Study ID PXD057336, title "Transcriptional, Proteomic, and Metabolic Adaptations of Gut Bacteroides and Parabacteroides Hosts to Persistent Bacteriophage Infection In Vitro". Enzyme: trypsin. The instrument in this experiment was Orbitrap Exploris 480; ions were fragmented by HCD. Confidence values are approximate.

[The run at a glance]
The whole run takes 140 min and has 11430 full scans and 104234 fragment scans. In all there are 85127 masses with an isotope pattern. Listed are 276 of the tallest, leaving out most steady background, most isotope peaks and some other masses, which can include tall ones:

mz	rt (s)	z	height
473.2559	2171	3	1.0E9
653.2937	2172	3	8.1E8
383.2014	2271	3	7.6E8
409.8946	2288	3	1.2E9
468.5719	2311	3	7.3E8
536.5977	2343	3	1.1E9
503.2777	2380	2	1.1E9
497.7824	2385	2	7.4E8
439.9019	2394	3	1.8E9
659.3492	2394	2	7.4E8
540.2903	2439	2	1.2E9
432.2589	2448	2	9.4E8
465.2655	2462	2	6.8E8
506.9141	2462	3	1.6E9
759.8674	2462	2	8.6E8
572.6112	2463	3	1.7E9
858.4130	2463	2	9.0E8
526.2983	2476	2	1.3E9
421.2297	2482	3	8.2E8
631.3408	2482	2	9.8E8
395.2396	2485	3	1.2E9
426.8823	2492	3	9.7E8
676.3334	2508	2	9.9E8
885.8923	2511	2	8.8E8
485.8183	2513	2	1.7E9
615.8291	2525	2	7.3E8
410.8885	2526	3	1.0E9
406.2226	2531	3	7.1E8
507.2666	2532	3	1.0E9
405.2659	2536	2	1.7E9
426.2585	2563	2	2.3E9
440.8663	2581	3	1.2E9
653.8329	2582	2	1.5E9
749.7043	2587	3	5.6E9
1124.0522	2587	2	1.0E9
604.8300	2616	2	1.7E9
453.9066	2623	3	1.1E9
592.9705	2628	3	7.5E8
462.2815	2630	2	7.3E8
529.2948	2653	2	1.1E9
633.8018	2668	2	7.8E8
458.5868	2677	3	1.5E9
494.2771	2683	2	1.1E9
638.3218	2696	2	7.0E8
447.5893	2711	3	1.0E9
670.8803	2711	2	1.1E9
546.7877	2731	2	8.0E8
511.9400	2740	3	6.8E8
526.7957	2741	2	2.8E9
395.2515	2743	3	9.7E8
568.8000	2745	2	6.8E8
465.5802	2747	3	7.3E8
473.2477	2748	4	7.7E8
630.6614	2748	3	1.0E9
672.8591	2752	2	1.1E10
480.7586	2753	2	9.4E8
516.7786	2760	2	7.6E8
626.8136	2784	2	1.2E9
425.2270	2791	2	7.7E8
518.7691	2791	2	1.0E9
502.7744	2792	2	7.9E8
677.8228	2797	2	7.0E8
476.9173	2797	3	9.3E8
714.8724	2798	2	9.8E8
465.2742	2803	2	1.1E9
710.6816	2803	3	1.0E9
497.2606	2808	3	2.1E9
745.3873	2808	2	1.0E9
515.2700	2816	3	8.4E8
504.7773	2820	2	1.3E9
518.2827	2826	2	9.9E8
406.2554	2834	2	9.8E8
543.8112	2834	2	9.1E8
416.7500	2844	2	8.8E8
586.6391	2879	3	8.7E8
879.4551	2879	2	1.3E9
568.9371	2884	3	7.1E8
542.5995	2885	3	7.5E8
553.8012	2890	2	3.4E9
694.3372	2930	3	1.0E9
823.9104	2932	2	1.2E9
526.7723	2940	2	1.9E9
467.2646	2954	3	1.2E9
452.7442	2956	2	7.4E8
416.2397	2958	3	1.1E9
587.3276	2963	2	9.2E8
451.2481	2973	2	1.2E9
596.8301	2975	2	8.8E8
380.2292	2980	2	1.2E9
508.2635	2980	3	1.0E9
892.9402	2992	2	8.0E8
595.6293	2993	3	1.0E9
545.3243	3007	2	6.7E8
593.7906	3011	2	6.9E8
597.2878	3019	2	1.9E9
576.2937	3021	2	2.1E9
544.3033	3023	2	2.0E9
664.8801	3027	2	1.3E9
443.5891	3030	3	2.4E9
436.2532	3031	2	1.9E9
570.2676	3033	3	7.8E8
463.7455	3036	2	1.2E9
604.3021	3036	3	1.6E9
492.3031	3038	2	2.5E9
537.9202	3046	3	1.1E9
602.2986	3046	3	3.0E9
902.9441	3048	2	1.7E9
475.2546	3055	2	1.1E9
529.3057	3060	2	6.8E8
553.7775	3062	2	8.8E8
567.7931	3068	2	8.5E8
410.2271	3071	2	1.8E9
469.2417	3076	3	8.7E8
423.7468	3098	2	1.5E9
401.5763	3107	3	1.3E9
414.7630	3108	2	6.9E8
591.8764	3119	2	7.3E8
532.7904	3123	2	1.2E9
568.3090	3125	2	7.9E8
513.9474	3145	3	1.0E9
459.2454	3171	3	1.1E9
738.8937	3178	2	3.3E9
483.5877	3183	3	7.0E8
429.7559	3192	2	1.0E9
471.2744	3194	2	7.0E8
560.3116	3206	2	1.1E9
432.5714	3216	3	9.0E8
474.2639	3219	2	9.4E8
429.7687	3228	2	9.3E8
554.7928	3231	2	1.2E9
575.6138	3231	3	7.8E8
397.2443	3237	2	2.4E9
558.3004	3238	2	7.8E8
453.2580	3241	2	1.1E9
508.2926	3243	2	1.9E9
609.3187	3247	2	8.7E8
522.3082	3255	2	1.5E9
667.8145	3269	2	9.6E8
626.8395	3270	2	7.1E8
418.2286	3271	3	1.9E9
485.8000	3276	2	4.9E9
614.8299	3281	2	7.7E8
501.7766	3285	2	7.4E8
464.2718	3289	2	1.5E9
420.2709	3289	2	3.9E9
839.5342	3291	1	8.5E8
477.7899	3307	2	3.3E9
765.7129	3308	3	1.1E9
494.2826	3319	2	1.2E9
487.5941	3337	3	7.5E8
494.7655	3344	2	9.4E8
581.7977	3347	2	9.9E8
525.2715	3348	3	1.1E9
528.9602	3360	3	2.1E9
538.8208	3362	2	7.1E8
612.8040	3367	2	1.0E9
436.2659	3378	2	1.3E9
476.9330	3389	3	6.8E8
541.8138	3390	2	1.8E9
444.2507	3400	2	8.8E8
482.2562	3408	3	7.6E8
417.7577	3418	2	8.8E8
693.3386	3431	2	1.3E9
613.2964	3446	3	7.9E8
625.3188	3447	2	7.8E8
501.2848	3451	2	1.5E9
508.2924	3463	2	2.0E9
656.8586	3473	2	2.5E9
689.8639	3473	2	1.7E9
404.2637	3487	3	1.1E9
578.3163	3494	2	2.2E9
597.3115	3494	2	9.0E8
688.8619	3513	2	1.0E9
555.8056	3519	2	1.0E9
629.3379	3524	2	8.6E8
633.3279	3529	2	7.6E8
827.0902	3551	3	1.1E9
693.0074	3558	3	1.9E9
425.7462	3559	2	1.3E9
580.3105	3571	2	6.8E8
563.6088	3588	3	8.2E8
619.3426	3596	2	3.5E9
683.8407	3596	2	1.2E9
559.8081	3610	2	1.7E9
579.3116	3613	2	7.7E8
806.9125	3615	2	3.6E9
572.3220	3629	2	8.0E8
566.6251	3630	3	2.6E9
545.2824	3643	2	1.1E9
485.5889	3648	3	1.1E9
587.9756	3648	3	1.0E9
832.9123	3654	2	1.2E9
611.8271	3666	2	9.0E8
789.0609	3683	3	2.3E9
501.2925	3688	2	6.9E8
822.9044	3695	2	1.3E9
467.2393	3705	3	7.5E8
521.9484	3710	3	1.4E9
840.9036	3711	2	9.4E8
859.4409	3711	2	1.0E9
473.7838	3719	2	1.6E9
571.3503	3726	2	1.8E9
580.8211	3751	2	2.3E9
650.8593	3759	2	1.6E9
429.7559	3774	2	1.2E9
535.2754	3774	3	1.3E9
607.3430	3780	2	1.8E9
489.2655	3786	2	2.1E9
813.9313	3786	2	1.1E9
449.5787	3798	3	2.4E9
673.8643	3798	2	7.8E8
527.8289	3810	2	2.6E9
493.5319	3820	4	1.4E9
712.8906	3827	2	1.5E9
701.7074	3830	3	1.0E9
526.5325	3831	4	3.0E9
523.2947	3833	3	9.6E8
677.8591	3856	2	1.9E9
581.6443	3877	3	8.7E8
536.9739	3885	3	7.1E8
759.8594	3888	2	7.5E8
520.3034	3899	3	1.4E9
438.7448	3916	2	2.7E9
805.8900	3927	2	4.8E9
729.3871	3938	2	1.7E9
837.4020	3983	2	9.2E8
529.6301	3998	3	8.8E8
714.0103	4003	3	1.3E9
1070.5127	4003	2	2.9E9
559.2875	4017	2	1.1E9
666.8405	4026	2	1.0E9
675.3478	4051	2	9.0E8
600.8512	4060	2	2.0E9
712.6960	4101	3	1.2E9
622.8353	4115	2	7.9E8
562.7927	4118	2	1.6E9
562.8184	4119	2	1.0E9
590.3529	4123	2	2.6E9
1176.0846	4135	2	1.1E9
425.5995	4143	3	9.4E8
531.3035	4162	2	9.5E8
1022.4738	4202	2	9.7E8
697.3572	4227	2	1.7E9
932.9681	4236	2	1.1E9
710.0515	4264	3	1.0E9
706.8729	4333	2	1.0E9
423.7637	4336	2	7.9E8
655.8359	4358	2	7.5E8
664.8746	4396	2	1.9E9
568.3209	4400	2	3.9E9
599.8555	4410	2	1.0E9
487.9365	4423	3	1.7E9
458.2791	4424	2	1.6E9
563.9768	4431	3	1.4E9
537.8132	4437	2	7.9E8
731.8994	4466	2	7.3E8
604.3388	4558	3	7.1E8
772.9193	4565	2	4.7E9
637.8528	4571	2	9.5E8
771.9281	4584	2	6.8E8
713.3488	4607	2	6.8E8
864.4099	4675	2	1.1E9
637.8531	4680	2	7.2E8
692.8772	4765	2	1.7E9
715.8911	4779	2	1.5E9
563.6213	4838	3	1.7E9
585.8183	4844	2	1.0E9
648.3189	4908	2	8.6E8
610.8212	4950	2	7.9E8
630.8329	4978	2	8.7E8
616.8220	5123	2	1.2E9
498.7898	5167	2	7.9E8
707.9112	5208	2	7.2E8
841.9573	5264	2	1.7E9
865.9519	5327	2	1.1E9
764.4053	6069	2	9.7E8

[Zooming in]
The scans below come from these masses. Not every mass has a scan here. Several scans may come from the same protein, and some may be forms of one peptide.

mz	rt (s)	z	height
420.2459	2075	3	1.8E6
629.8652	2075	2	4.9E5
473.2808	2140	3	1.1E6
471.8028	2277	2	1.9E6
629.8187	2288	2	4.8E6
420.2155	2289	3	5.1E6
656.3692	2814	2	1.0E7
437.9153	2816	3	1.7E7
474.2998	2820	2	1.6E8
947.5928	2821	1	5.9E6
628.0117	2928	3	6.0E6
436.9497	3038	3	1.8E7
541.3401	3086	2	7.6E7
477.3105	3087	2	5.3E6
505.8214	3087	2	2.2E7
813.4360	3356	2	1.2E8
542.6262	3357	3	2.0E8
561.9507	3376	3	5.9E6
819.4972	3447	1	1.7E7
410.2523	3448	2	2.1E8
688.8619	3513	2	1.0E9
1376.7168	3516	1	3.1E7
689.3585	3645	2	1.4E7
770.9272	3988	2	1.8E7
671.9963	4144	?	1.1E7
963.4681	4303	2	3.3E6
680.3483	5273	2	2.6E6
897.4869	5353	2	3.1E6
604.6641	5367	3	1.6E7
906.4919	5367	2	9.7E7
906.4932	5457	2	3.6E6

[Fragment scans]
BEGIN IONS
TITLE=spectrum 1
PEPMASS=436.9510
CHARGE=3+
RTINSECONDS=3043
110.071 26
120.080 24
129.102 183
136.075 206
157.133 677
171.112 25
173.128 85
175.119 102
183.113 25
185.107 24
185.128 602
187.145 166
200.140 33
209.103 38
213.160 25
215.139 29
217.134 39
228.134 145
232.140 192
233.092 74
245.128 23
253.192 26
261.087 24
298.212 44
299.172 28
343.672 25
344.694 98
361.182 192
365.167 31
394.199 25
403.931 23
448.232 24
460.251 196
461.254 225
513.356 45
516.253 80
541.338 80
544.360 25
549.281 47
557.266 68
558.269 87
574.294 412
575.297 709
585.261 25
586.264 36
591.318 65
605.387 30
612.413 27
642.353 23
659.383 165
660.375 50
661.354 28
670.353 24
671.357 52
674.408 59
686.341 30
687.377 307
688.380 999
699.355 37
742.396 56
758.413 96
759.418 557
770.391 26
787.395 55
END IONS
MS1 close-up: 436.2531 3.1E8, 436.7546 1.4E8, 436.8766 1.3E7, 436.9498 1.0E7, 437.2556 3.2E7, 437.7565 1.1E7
Interpretation: VKAGEVIVKIPR (toss-up); VKAGEVLVKIPR (toss-up)
Leucine and isoleucine cannot be told apart here.
Annotated peaks for the leading candidate:
175.119 y1
541.338 y10++
513.356 y4
605.387 y11++
612.413 y5
Likely interfering peptide: LALNVEGR, charge 2, m/z 436.25; its peaks: b2 185.128, y2 232.140, b3 298.212, y3 361.182, y4 460.251, y5 574.294, y6 687.377, y7 758.413

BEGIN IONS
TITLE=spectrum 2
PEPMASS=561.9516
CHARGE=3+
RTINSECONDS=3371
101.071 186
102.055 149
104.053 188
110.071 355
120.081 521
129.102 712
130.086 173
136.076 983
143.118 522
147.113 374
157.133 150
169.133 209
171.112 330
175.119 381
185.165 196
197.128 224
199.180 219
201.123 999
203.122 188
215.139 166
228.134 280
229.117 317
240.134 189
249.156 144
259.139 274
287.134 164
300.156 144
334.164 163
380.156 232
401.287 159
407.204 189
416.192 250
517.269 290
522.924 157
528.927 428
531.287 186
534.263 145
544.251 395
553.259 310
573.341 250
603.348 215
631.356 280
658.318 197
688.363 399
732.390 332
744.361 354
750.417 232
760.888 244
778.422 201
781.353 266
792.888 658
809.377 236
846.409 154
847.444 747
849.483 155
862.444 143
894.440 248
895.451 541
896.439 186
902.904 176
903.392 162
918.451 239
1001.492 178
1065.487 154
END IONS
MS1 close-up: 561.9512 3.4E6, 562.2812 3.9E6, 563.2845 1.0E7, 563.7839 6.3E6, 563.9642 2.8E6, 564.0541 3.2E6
Interpretation: VPTAHIM(ox)TEDGDLIR (near certain)
Annotated peaks:
792.888 y14++
528.927 y14+++
688.363 y6
175.119 y1
110.071 H immonium
744.361 y13++
573.341 y5
760.888 y14-CH4SO++
918.451 y8
197.128 b2
169.133 a2
658.318 y11++
407.204 internal PTAH
104.053 M immonium
1001.492 y9-CH4SO
401.287 y3
1065.487 y9
102.055 E immonium

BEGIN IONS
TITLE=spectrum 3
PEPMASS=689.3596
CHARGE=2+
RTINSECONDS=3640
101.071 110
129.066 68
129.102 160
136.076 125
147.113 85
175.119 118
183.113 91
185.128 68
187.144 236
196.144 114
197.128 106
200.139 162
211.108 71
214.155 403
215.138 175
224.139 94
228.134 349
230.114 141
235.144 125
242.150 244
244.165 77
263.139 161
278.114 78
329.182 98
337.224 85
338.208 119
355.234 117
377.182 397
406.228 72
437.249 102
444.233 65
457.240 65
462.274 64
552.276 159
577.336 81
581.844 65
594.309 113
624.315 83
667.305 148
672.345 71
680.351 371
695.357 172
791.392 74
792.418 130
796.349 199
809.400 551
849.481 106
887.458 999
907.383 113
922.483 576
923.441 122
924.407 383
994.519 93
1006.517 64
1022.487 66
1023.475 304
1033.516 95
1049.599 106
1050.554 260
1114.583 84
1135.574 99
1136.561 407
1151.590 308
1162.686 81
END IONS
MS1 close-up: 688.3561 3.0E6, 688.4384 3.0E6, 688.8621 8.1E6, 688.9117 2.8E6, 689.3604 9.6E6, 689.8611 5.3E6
Interpretation: QILVQEN(deam)DYVR (very likely)
Annotated peaks:
809.400 b7-NH3
1136.561 y9
214.155 a2
924.407 y7
680.351 precursor-H2O++
1023.475 y8
242.150 b2
796.349 y6
552.276 y4
667.305 y5
136.076 Y immonium
923.441 b8-H2O
338.208 b3-NH3
175.119 y1
355.234 b3
907.383 y7-NH3
101.071 a1
437.249 y3
224.139 b2-H2O
337.224 b3-H2O

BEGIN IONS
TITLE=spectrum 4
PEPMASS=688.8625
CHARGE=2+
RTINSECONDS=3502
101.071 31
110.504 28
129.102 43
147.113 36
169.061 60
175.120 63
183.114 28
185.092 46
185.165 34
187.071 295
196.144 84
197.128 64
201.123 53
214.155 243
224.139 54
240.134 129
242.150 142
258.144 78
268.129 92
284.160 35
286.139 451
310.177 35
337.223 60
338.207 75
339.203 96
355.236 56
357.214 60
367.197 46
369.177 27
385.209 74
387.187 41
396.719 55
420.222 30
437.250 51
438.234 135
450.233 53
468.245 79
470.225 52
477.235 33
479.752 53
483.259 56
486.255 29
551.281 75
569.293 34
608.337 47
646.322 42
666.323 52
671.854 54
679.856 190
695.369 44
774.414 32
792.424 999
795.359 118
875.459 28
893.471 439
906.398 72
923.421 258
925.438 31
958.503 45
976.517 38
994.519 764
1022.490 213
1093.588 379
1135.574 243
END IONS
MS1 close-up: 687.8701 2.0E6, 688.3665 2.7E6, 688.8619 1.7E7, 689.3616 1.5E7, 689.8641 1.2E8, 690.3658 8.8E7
Against scan 3, this peptide measures about 0.99 Da lighter. Shared peaks include that scan's b2, b3, y1 and y3. Moved by the same mass: scan 3's y5 to 666.323, y6 to 795.359, y7 to 923.421, y8 to 1022.490, y9 to 1135.574.
Interpretation: QILVQENDYVR (near certain)
Annotated peaks:
923.421 y7
1135.574 y9
214.155 a2
1022.490 y8
679.856 precursor-H2O++
242.150 b2
795.359 y6
338.207 b3-NH3
906.398 y7-NH3
175.120 y1
337.223 b3-H2O
355.236 b3
224.139 b2-H2O
666.323 y5
437.250 y3
101.071 a1
420.222 y3-NH3

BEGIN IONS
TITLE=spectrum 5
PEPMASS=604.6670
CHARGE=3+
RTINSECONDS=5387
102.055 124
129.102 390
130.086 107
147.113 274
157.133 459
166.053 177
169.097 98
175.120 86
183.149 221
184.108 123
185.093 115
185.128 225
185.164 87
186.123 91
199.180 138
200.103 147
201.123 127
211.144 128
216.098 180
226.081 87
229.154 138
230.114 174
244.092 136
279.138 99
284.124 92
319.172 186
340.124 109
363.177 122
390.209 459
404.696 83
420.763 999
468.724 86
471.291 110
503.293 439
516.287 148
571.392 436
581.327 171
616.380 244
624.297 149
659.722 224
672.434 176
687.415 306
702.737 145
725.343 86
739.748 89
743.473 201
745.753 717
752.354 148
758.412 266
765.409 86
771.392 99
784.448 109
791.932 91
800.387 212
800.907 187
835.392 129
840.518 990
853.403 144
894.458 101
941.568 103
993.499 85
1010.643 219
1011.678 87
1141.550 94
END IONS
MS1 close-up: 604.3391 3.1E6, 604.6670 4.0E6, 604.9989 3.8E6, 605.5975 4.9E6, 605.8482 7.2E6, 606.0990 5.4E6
Interpretation: AGTPLSDGATTPADILAIK (very likely)
Annotated peaks:
420.763 y8++
840.518 y8
129.102 y1-H2O
147.113 y1
743.473 y7
672.434 y6
230.114 b3
581.327 internal PADILA
624.297 b7-H2O
752.354 b9-H2O
853.403 b10-H2O
244.092 internal DGA
471.291 y9++
130.086 y1-NH3
941.568 y9
284.124 internal PAD
791.932 y16++

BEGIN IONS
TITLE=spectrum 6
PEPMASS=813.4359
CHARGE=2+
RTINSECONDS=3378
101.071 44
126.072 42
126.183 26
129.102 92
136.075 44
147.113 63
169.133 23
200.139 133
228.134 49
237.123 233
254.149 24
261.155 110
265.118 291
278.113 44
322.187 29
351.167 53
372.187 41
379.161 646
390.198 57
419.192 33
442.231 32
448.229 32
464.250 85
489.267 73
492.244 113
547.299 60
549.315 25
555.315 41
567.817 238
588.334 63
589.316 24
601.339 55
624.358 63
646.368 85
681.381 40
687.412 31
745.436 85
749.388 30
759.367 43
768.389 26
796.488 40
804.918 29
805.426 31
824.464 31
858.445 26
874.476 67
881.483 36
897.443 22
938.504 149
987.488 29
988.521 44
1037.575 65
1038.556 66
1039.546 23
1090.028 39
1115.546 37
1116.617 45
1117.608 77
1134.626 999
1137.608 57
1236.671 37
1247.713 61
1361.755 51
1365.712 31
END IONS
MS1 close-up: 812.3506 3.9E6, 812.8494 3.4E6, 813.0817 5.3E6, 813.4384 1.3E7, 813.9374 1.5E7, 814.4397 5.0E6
Interpretation: TYNLPVGGHVVVENK (near certain)
Annotated peaks:
1134.626 y11
379.161 b3
265.118 b2
567.817 y11++
237.123 a2
938.504 y9
200.139 internal NL-CO
492.244 b4
261.155 y2
129.102 y1-H2O
464.250 a4
1117.608 y11-NH3
489.267 y4
1037.575 y10
624.358 y12++
147.113 y1
588.334 y5
1247.713 y12
547.299 internal PVGGHV
1137.608 b11
390.198 y3
351.167 a3
1361.755 y13
228.134 internal NL
1116.617 y11-H2O
136.075 Y immonium
278.113 internal YN
372.187 y3-H2O
681.381 y13++
1236.671 b12
881.483 y8
442.231 internal VVEN
448.229 internal PVGGH
805.426 precursor-NH3++ isotope
1365.712 b13
824.464 y7
804.918 precursor-NH3++
254.149 internal PVG

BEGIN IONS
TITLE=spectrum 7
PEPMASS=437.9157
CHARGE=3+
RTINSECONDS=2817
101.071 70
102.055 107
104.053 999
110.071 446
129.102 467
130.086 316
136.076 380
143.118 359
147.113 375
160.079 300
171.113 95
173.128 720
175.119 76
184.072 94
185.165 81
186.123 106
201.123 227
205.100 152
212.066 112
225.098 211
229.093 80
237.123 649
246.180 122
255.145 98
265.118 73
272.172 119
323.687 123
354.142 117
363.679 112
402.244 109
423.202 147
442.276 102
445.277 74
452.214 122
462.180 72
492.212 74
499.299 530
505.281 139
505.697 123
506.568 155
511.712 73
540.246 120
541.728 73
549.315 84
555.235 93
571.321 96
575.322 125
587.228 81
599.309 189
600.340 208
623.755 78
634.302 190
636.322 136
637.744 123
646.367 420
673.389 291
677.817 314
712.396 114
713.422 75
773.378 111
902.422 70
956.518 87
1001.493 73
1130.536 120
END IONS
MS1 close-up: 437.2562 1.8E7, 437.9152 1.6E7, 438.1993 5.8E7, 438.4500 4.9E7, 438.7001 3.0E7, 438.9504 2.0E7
Interpretation: AVGKAGDITGGLPR (near certain)
Annotated peaks:
499.299 y5
143.118 a2
600.340 y6
599.309 b7
272.172 y2
712.396 b8
442.276 y4
255.145 y2-NH3
571.321 y12++
171.113 b2
956.518 y10
175.119 y1
713.422 y7
Likely interfering peptide: MTYSHEVEHMC(cam)VVK, charge 4, m/z 438.20; its peaks: y1 147.113, y2 246.180, y4 505.281, y5 636.322, y6 773.378, y7 902.422, y8 1001.493, y9 1130.536

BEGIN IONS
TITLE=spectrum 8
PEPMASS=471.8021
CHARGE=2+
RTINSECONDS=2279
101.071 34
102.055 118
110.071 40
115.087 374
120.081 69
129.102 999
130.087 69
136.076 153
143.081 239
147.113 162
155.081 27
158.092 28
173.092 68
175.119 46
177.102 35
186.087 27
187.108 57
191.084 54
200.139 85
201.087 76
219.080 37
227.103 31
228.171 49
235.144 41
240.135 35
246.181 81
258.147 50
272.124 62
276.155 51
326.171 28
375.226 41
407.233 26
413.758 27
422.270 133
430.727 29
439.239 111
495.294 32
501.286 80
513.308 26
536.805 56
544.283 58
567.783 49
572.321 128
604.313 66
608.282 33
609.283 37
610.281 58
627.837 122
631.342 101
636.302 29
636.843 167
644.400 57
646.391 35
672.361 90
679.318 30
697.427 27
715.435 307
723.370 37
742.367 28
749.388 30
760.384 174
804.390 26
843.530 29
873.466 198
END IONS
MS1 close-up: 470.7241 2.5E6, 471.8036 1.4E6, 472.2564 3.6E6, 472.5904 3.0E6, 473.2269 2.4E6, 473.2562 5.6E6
Interpretation: VKAGVVIEK (toss-up); VKAGEVIVK (long shot); VKAGEVLVK (long shot)
Annotated peaks for the leading candidate:
129.102 y1-H2O
715.435 y7
147.113 y1
422.270 y8++
102.055 E immonium
130.087 y1-NH3
644.400 y6
276.155 y2
258.147 y2-H2O
228.171 b2
843.530 y8
413.758 y8-NH3++
697.427 y7-H2O
Likely interfering peptide: AAEAAKIEGAQVEK, charge 3, m/z 472.26; its peaks: b2 143.081, b3 272.124, y3 375.226, y6 631.342, y7 760.384, y8 873.466

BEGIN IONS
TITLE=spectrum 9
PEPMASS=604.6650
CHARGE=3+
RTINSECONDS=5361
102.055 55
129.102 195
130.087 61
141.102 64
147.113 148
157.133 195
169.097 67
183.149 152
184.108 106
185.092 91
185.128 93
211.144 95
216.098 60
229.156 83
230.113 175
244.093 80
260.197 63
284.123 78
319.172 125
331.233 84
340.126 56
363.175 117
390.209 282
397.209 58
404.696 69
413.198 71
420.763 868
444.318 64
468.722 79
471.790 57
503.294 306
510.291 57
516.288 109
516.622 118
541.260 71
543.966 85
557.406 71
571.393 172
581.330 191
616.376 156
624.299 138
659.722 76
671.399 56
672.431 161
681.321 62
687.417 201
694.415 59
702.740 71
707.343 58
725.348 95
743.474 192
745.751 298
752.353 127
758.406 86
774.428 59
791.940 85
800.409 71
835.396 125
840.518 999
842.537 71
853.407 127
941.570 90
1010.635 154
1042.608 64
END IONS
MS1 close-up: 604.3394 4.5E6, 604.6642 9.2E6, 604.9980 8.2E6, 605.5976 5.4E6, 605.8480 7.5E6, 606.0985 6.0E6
The same precursor as scan 5 and at about the same time. Recurring here: that scan's b3, y1, y6, y7, y8, y8++, y9 and y16++.
Interpretation: AGTPLSDGATTPADILAIK (near certain)
Annotated peaks:
840.518 y8
420.763 y8++
157.133 internal LA-CO
129.102 y1-H2O
743.474 y7
581.330 internal PADILA
230.113 b3
672.431 y6
183.149 internal PL-CO
147.113 y1
624.299 b7-H2O
752.353 b9-H2O
853.407 b10-H2O
211.144 internal PL
185.128 internal LA
941.570 y9
791.940 y16++
331.233 y3
244.093 internal DGA
284.123 internal PAD
541.260 internal PLSDGA
557.406 y5
169.097 internal PA
444.318 y4
141.102 internal PA-CO
1042.608 y10
260.197 y2
681.321 b8-H2O
130.087 y1-NH3
397.209 internal PADI
510.291 internal PADIL

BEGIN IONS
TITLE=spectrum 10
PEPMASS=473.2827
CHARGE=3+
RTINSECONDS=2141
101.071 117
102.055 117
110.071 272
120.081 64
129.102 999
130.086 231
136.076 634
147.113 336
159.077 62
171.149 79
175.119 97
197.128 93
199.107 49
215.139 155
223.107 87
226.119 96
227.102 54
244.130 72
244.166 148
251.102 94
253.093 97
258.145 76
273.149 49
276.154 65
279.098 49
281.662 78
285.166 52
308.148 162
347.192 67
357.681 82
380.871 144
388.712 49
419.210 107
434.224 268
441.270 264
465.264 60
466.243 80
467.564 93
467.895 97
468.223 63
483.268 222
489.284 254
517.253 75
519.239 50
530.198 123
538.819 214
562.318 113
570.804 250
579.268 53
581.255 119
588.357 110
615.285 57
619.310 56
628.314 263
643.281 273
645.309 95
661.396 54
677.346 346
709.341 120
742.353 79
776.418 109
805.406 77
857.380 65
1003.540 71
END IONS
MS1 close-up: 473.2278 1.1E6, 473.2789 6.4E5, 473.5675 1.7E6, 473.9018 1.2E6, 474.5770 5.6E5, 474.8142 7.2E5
Interpretation: EIVVTSKTGEVKK (very likely)
Annotated peaks:
129.102 y1-H2O
147.113 y1
441.270 b4
489.284 y9++
130.086 y1-NH3
538.819 y10++
215.139 a2
102.055 a1
588.357 y11++

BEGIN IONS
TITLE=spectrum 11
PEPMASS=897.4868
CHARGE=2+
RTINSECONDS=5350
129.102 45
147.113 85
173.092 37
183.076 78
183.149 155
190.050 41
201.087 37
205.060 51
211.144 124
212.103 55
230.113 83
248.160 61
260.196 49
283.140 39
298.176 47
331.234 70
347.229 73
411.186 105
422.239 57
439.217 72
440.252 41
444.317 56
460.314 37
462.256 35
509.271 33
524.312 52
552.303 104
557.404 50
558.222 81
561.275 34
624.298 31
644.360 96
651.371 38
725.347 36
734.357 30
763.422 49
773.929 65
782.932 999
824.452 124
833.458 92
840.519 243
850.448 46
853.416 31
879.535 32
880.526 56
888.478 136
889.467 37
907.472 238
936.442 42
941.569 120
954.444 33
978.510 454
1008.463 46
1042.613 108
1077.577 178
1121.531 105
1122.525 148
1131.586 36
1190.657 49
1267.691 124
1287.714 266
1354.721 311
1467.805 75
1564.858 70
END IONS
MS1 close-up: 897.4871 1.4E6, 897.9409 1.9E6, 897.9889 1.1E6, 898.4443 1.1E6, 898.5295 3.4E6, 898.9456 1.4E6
Compared with scan 9, this peptide measures about 18.01 Da lighter. The peaks in common include scan 9's y1, y2, y3, y4, y5, y8, y9 and y10. Shifted by that mass, divided by the ion's charge: that scan's y16++ to 782.932.
Interpretation: AGTPLSD(-h2o)GATTPADILAIK (very likely)
Annotated peaks:
782.932 y16++
1354.721 y14
840.519 y8
183.149 internal PL-CO
888.478 precursor-H2O++
1267.691 y13
211.144 internal PL
824.452 y17-H2O++
941.569 y9
1042.613 y10
833.458 y17++
147.113 y1
230.113 b3
1467.805 y15
1564.858 y16
331.234 y3
773.929 y16-H2O++
422.239 b5-H2O
444.317 y4
212.103 b3-H2O
557.404 y5
260.196 y2
298.176 internal PLS
129.102 y1-H2O
936.442 b11-H2O
440.252 b5
173.092 internal AT
954.444 b11
509.271 b6-H2O
624.298 b7

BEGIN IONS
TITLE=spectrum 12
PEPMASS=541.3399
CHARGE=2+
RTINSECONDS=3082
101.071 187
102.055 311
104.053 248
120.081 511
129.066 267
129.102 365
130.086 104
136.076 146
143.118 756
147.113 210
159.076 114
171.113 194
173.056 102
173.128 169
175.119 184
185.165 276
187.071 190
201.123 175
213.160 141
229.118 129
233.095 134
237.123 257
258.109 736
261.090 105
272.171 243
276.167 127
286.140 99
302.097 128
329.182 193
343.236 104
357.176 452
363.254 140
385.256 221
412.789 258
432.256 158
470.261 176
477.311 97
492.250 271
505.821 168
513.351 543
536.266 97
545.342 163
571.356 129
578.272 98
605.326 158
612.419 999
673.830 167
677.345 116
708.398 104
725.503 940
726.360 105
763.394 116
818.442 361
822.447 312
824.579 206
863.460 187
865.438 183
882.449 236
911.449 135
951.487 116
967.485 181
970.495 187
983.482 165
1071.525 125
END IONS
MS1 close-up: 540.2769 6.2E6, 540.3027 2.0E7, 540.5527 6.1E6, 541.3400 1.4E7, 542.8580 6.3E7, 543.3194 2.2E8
Interpretation: AGEVIVKIPR (toss-up); AGEVLVKIPR (toss-up)
Leucine and isoleucine cannot be told apart here.
Annotated peaks for the leading candidate:
612.419 y5
725.503 y6
258.109 b3
513.351 y4
357.176 b4
102.055 E immonium
129.066 b2
412.789 y7++
272.171 y2
385.256 y3
329.182 a4
101.071 a2
175.119 y1
470.261 b5
505.821 y9++
363.254 y6++
286.140 internal GEV
477.311 y8++
Likely interfering peptide: MENYIVSAR, charge 2, m/z 541.77; its peaks: b2 261.090, y4 432.256, y5 545.342, y7 822.447, y8 951.487

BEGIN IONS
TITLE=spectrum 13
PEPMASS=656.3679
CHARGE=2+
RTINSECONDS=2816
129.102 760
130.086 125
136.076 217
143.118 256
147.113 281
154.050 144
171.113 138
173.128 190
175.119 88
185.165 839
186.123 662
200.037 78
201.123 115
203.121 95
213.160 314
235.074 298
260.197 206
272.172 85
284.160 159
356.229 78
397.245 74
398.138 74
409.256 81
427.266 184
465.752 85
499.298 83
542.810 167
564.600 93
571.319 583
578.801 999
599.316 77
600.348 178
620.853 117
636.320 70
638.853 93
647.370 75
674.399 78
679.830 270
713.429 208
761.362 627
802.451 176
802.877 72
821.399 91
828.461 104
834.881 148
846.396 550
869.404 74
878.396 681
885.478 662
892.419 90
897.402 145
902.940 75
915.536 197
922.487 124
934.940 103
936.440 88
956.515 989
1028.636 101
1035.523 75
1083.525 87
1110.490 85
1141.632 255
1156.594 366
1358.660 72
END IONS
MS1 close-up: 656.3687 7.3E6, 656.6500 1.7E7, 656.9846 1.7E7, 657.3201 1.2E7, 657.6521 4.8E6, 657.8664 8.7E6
The same neutral mass as scan 7, in a different charge state and at about the same time. The peaks in common include scan 7's b7, y1, y2, y5, y6, y7, y10 and y12++.
Interpretation: AVGKAGDITGGLPR (very likely)
Annotated peaks:
956.515 y10
885.478 y9
571.319 y12++
143.118 a2
1141.632 y12
713.429 y7
427.266 b5
600.348 y6
542.810 y11++
171.113 b2
620.853 y13++
828.461 y8
175.119 y1
272.172 y2
499.298 y5
409.256 b5-H2O
356.229 b4
599.316 b7
647.370 precursor-H2O++

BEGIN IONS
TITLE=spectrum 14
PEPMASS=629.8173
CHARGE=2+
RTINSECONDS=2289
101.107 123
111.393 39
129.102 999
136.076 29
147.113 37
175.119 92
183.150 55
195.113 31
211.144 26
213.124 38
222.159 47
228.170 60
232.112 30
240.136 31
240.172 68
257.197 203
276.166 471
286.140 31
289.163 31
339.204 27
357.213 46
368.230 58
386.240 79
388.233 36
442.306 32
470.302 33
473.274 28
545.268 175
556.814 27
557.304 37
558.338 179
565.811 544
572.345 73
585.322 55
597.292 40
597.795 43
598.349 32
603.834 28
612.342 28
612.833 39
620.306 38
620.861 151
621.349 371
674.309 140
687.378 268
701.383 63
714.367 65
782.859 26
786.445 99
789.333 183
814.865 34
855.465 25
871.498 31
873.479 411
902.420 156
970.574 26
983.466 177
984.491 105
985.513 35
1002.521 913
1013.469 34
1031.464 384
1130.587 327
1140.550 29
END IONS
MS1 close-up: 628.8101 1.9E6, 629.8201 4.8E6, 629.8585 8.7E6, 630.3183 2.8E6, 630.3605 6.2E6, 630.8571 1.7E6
Interpretation: KVEIDEPGDTR (near certain)
Annotated peaks:
276.166 y2
1031.464 y9
789.333 y7
983.466 b9
545.268 y5
902.420 y8
674.309 y6
101.107 a1
175.119 y1
714.367 b6
228.170 b2
585.322 b5
357.213 b3
339.204 b3-H2O
211.144 b2-NH3
Likely interfering peptide: KKESVEGLVNR, charge 2, m/z 629.86; its peaks: b2 257.197, y2 289.163, b3 386.240, b4 473.274, y5 558.338, y6 687.378, b6 701.383, y7 786.445, y8 873.479, y9 1002.521

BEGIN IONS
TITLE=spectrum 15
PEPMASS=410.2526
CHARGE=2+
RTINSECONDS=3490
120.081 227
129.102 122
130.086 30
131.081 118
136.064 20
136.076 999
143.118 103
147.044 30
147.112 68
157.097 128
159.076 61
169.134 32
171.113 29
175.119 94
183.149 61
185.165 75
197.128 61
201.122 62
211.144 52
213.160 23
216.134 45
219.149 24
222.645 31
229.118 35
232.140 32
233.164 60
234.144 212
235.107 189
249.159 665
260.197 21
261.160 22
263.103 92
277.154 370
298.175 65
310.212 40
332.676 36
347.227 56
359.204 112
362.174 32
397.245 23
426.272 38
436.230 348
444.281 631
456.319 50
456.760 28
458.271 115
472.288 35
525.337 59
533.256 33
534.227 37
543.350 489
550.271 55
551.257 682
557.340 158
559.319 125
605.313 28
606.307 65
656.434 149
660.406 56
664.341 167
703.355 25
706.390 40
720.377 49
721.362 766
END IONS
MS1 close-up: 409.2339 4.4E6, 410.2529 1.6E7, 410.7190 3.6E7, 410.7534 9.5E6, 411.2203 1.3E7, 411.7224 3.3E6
Interpretation: YLVPLSK (near certain)
Annotated peaks:
136.076 Y immonium
249.159 a2
444.281 y4
543.350 y5
277.154 b2
234.144 y2
656.434 y6
129.102 y1-H2O
185.165 internal LV-CO
147.112 y1
298.175 internal PLS
201.122 internal LS
183.149 internal PL-CO
197.128 internal VP
525.337 y5-H2O
347.227 y3
211.144 internal PL
216.134 y2-H2O
310.212 internal LVP
426.272 y4-H2O
169.134 internal VP-CO
222.645 y4++
130.086 y1-NH3
397.245 internal VPLS
213.160 internal LV

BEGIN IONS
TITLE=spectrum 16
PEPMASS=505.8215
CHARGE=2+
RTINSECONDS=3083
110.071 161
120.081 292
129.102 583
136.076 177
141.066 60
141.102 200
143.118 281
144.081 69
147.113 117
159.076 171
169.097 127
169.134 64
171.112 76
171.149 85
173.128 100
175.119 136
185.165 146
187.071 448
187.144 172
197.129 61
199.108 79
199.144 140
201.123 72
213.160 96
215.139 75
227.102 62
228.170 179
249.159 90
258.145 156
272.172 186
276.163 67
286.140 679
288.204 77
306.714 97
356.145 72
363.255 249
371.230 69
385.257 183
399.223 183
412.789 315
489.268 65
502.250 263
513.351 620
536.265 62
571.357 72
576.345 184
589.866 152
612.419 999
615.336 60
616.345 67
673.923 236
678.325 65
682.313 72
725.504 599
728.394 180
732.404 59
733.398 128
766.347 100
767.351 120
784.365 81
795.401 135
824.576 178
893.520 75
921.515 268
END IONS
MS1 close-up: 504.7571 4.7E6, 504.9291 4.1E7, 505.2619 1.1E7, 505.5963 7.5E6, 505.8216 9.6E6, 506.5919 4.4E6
Interpretation: GEVIVKIPR (likely); GEVLVKIPR (long shot)
Leucine and isoleucine cannot be told apart here.
Annotated peaks for the leading candidate:
612.419 y5
286.140 b3
513.351 y4
725.504 y6
187.071 b2
412.789 y7++
363.255 y6++
272.172 y2
399.223 b4
385.257 y3
228.170 internal VK
824.576 y7
159.076 a2
258.145 a3
185.165 internal VI-CO
175.119 y1
306.714 y5++
213.160 internal VI
371.230 a4

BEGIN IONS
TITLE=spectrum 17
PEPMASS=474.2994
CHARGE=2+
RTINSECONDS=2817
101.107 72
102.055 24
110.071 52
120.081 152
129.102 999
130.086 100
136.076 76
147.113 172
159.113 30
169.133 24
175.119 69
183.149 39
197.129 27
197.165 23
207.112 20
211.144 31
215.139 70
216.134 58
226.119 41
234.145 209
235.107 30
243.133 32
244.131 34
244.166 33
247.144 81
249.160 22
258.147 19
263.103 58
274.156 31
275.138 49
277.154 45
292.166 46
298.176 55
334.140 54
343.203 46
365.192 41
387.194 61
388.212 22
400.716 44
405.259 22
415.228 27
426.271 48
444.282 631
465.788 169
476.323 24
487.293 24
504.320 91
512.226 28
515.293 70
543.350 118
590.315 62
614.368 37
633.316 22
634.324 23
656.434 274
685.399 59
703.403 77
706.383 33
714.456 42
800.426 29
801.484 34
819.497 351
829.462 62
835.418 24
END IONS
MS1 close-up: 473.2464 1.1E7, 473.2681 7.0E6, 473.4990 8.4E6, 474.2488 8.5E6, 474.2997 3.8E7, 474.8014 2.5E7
Relative to scan 15, this peptide measures about 128.09 Da heavier. Shared peaks include that scan's y1, y2, y4, y5 and y6.
Interpretation: KYLVPLSK (near certain)
Annotated peaks:
129.102 y1-H2O
444.282 y4
819.497 y7
656.434 y6
234.145 y2
147.113 y1
465.788 precursor-NH3++
543.350 y5
130.086 y1-NH3
504.320 b4
136.076 Y immonium
101.107 a1
216.134 y2-H2O
298.176 internal PLS
275.138 b2-NH3
426.271 y4-H2O
292.166 b2
277.154 internal YL
714.456 b6
183.149 internal PL-CO
801.484 b7
211.144 internal PL
274.156 b2-H2O
197.129 internal VP
169.133 internal VP-CO
476.323 a4
487.293 b4-NH3
249.160 internal YL-CO

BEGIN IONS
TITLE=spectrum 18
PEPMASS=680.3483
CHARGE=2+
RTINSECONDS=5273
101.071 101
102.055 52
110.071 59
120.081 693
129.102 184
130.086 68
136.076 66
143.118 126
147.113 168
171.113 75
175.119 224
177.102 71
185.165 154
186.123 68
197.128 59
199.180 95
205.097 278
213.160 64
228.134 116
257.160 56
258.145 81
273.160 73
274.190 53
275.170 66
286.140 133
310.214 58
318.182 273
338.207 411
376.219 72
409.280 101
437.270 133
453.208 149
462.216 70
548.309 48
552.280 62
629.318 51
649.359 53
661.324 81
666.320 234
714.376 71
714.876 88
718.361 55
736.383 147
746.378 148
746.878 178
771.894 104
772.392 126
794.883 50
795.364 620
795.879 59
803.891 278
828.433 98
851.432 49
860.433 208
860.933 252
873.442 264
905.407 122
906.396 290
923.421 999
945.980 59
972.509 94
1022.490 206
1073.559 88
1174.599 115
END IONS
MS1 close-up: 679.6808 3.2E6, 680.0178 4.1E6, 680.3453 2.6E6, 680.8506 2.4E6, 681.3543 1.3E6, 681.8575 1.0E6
Against scan 4, this peptide measures about 17.03 Da lighter. Shared peaks include that scan's y1, y5, y6, y7 and y8. Shifted by that mass: that scan's b3 to 338.207.
Interpretation: (pyro)-QILVQENDYVR (near certain)
Annotated peaks:
923.421 y7
795.364 y6
338.207 b3
906.396 y7-NH3
666.320 y5
175.119 y1
1022.490 y8
453.208 y7-H2O++
905.407 y7-H2O
101.071 Q immonium
462.216 y7++
136.076 Y immonium
552.280 y4
197.128 a2
310.214 a3
257.160 y2-NH3
274.190 y2
102.055 E immonium
548.309 b5-NH3
Likely interfering peptide: FGILDGLM(ox)TTVHSTTATQK, charge 3, m/z 679.68; its peaks: y1 147.113, b2 205.097, y2 275.170, b3 318.182, y3 376.219, y7 736.383, y8 873.442, y9 972.509, y10 1073.559, y11 1174.599

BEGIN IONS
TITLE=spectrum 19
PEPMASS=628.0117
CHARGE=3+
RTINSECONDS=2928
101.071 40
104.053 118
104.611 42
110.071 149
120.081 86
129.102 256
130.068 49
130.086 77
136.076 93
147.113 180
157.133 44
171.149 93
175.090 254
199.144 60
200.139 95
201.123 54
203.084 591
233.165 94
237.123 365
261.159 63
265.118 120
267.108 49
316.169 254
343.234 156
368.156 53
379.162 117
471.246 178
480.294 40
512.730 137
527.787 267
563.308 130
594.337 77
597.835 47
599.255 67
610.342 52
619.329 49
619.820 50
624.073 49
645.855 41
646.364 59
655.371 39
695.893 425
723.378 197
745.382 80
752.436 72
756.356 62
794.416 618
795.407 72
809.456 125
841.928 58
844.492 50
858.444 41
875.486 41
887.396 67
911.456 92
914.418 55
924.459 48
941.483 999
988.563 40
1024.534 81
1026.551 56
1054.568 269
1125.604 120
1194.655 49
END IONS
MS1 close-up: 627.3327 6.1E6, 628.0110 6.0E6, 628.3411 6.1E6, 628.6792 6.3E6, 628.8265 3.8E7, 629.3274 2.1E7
Compared with scan 6, the neutral mass is about 256.16 Da heavier. The peaks in common include scan 6's b2, b3 and y1. Shifted by that mass, divided by the ion's charge: scan 6's y5 to 844.492 (y7 here), y9 to 1194.655 (y11 here), y11++ to 695.893 (y13++ here), y12++ to 752.436 (y14++ here), y13++ to 809.456 (y15++ here).
Interpretation: TYNLPVGGHVVVENKQK (near certain)
Annotated peaks:
695.893 y13++
237.123 a2
129.102 y1-H2O
147.113 y1
110.071 H immonium
809.456 y15++
265.118 b2
379.162 b3
136.076 Y immonium
745.382 b7
130.086 y1-NH3
752.436 y14++
844.492 y7
1194.655 y11
597.835 y11++
101.071 Q immonium

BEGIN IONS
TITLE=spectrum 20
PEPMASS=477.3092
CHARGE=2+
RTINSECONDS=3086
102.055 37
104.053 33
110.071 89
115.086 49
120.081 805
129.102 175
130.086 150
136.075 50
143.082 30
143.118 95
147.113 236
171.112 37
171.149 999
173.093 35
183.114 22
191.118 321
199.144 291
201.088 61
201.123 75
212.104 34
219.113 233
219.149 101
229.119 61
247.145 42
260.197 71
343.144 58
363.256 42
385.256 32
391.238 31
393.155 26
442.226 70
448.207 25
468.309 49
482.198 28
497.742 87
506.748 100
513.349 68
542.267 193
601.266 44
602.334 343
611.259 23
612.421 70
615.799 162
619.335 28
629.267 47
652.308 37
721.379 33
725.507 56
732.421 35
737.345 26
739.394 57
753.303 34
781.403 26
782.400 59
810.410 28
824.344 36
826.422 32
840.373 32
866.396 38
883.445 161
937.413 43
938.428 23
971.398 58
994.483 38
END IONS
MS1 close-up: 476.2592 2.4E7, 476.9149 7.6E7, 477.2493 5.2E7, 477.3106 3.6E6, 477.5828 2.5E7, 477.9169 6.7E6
Interpretation: EVIVKIPR (toss-up); EVLVKIPR (long shot)
Leucine and isoleucine cannot be told apart here.
Annotated peaks for the leading candidate:
201.123 a2
612.421 y5
513.349 y4
229.119 b2
725.507 y6
468.309 precursor-H2O++
363.256 y6++
102.055 a1
385.256 y3

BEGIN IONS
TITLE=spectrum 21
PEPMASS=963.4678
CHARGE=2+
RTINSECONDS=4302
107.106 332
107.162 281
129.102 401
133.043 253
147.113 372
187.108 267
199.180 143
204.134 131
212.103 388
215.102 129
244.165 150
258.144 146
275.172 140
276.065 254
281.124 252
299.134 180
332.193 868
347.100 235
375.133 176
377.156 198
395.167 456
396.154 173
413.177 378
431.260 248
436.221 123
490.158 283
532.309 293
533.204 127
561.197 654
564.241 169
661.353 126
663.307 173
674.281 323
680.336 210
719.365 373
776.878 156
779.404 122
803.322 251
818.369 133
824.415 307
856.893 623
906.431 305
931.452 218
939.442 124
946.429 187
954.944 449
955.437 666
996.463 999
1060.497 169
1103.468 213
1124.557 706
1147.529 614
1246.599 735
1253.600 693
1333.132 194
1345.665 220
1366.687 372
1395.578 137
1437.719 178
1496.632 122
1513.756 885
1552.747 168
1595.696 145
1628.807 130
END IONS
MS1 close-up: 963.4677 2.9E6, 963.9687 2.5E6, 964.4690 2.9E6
Interpretation: NPSNPAVVSEID(-h2o)GEVTMGK (toss-up); NPSNPAVVSEIDGE(-h2o)VTMGK (long shot)
The site of the modification is ambiguous.
Annotated peaks for the leading candidate:
1513.756 y15
1246.599 y12
1147.529 y11
395.167 b4-H2O
954.944 precursor-NH3++
129.102 y1-H2O
212.103 b2
413.177 b4
147.113 y1
187.108 y2-NH3
281.124 b3-H2O
1345.665 y13
931.452 y9
680.336 b7
299.134 b3
663.307 b7-NH3
396.154 b4-NH3
1060.497 y10
564.241 b6-NH3
818.369 y8
204.134 y2
436.221 y4
779.404 b8

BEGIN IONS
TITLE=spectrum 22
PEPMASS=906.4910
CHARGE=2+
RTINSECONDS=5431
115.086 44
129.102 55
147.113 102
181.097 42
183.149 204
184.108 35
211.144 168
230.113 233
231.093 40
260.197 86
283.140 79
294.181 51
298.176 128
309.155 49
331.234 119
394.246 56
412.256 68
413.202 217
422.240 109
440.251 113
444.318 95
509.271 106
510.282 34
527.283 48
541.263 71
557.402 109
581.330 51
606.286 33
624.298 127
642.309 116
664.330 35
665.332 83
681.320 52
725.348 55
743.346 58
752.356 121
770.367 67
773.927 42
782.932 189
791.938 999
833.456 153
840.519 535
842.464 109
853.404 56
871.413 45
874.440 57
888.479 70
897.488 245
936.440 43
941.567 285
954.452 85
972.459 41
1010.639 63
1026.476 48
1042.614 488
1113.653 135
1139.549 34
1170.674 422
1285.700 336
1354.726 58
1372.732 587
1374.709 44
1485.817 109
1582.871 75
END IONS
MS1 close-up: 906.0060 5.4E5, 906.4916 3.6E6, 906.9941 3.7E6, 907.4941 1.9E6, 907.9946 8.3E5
The same neutral mass as scan 9, in a different charge state. Recurring here: scan 9's y2, y3, y4, y5, y8, y9, y10 and y16++.
Interpretation: AGTPLSDGATTPADILAIK (near certain)
Annotated peaks:
791.938 y16++
1372.732 y14
840.519 y8
1042.614 y10
1170.674 y12
1285.700 y13
941.567 y9
897.488 precursor-H2O++
230.113 b3
413.202 internal PLSD
183.149 internal PL-CO
782.932 y16-H2O++
211.144 internal PL
833.456 y17-H2O++
1113.653 y11
298.176 internal PLS
624.298 b7-H2O
752.356 b9-H2O
331.234 y3
642.309 b7
440.251 b5
422.240 b5-H2O
842.464 y17++
1485.817 y15
557.402 y5
509.271 b6-H2O
147.113 y1
444.318 y4
260.197 y2
954.452 b11-H2O
1582.871 y16
541.263 internal PLSDGA
412.256 a5
770.367 b9
1354.726 y14-H2O
853.404 b10-H2O
129.102 y1-H2O
681.320 b8-H2O
581.330 internal PADILA
309.155 b4-H2O
527.283 b6
871.413 b10
972.459 b11

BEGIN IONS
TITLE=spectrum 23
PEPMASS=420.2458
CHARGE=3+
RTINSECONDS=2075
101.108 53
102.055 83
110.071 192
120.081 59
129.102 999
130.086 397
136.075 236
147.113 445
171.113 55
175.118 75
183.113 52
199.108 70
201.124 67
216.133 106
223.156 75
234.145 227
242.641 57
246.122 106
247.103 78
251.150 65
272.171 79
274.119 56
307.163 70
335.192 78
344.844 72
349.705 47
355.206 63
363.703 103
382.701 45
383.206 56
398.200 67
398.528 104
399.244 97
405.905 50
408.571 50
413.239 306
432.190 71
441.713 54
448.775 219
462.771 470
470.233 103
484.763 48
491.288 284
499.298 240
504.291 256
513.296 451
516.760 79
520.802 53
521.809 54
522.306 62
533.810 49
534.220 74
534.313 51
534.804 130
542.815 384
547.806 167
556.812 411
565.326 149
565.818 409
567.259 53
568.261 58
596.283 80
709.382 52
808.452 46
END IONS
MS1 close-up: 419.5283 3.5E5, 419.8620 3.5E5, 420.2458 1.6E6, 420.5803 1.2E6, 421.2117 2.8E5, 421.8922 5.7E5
Interpretation: RGNREIVVTSK (near certain)
Annotated peaks:
129.102 y1-H2O
462.771 b8++
513.296 b9++
147.113 y1
556.812 b10++
130.086 y1-NH3
413.239 b7++
504.291 b9-H2O++
234.145 y2
547.806 b10-H2O++
216.133 y2-H2O
363.703 b6++
102.055 E immonium
335.192 y3
307.163 b5++
201.124 internal VT
242.641 b4++
101.108 K immonium
183.113 internal VT-H2O

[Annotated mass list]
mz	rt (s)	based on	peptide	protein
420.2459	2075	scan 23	RGNREIVVTSK	rpoC
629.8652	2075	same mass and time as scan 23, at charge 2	RGNREIVVTSK	rpoC
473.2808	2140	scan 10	EIVVTSKTGEVKK	rpoC
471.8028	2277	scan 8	VKAGVVIEK (only a guess)	-
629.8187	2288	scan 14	KVEIDEPGDTR	rpoC
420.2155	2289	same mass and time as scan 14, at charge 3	KVEIDEPGDTR	rpoC
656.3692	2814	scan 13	AVGKAGDITGGLPR	rpoC
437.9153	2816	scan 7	AVGKAGDITGGLPR	rpoC
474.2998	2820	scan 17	KYLVPLSK	rpoC
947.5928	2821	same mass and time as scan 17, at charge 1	KYLVPLSK	rpoC
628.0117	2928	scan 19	TYNLPVGGHVVVENKQK	rpoC
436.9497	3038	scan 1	VKAGEVIVKIPR (I or L uncertain)	rpoC
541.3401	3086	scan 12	AGEVIVKIPR (I or L uncertain)	rpoC
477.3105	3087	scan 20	EVIVKIPR (only a guess)	rpoC, if the peptide is right
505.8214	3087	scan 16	GEVIVKIPR (I or L uncertain)	rpoC
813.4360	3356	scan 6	TYNLPVGGHVVVENK	rpoC
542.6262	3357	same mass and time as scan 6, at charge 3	TYNLPVGGHVVVENK	rpoC
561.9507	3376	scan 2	VPTAHIM(ox)TEDGDLIR	rpoC
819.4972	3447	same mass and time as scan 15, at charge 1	YLVPLSK	rpoC
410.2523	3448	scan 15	YLVPLSK	rpoC
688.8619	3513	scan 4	QILVQENDYVR	rpoC
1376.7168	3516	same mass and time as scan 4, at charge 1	QILVQENDYVR	rpoC
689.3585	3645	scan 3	QILVQEN(deam)DYVR	rpoC
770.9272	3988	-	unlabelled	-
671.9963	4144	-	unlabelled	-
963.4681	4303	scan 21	NPSNPAVVSEID(-h2o)GEVTMGK (site uncertain)	rpoC
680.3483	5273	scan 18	(pyro)-QILVQENDYVR	rpoC
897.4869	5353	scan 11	AGTPLSD(-h2o)GATTPADILAIK	rpoC
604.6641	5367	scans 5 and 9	AGTPLSDGATTPADILAIK	rpoC
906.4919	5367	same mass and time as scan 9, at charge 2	AGTPLSDGATTPADILAIK	rpoC
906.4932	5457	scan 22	AGTPLSDGATTPADILAIK	rpoC

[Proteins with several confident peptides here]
- Scans 1, 2, 3, 4, 5, 6, 7, 9, 10, 11, 12, 13, 14, 15, 16, 17, 18, 19, 21, 22 and 23: 15 peptides of DNA-directed RNA polymerase subunit beta' (rpoC, A0A412Y7M5, Bacteroides intestinalis). These scans cover residues 1076-1133, 1142-1160, 1163-1216 and 1255-1265 of its 1430 residues. Scan 20 may belong here too.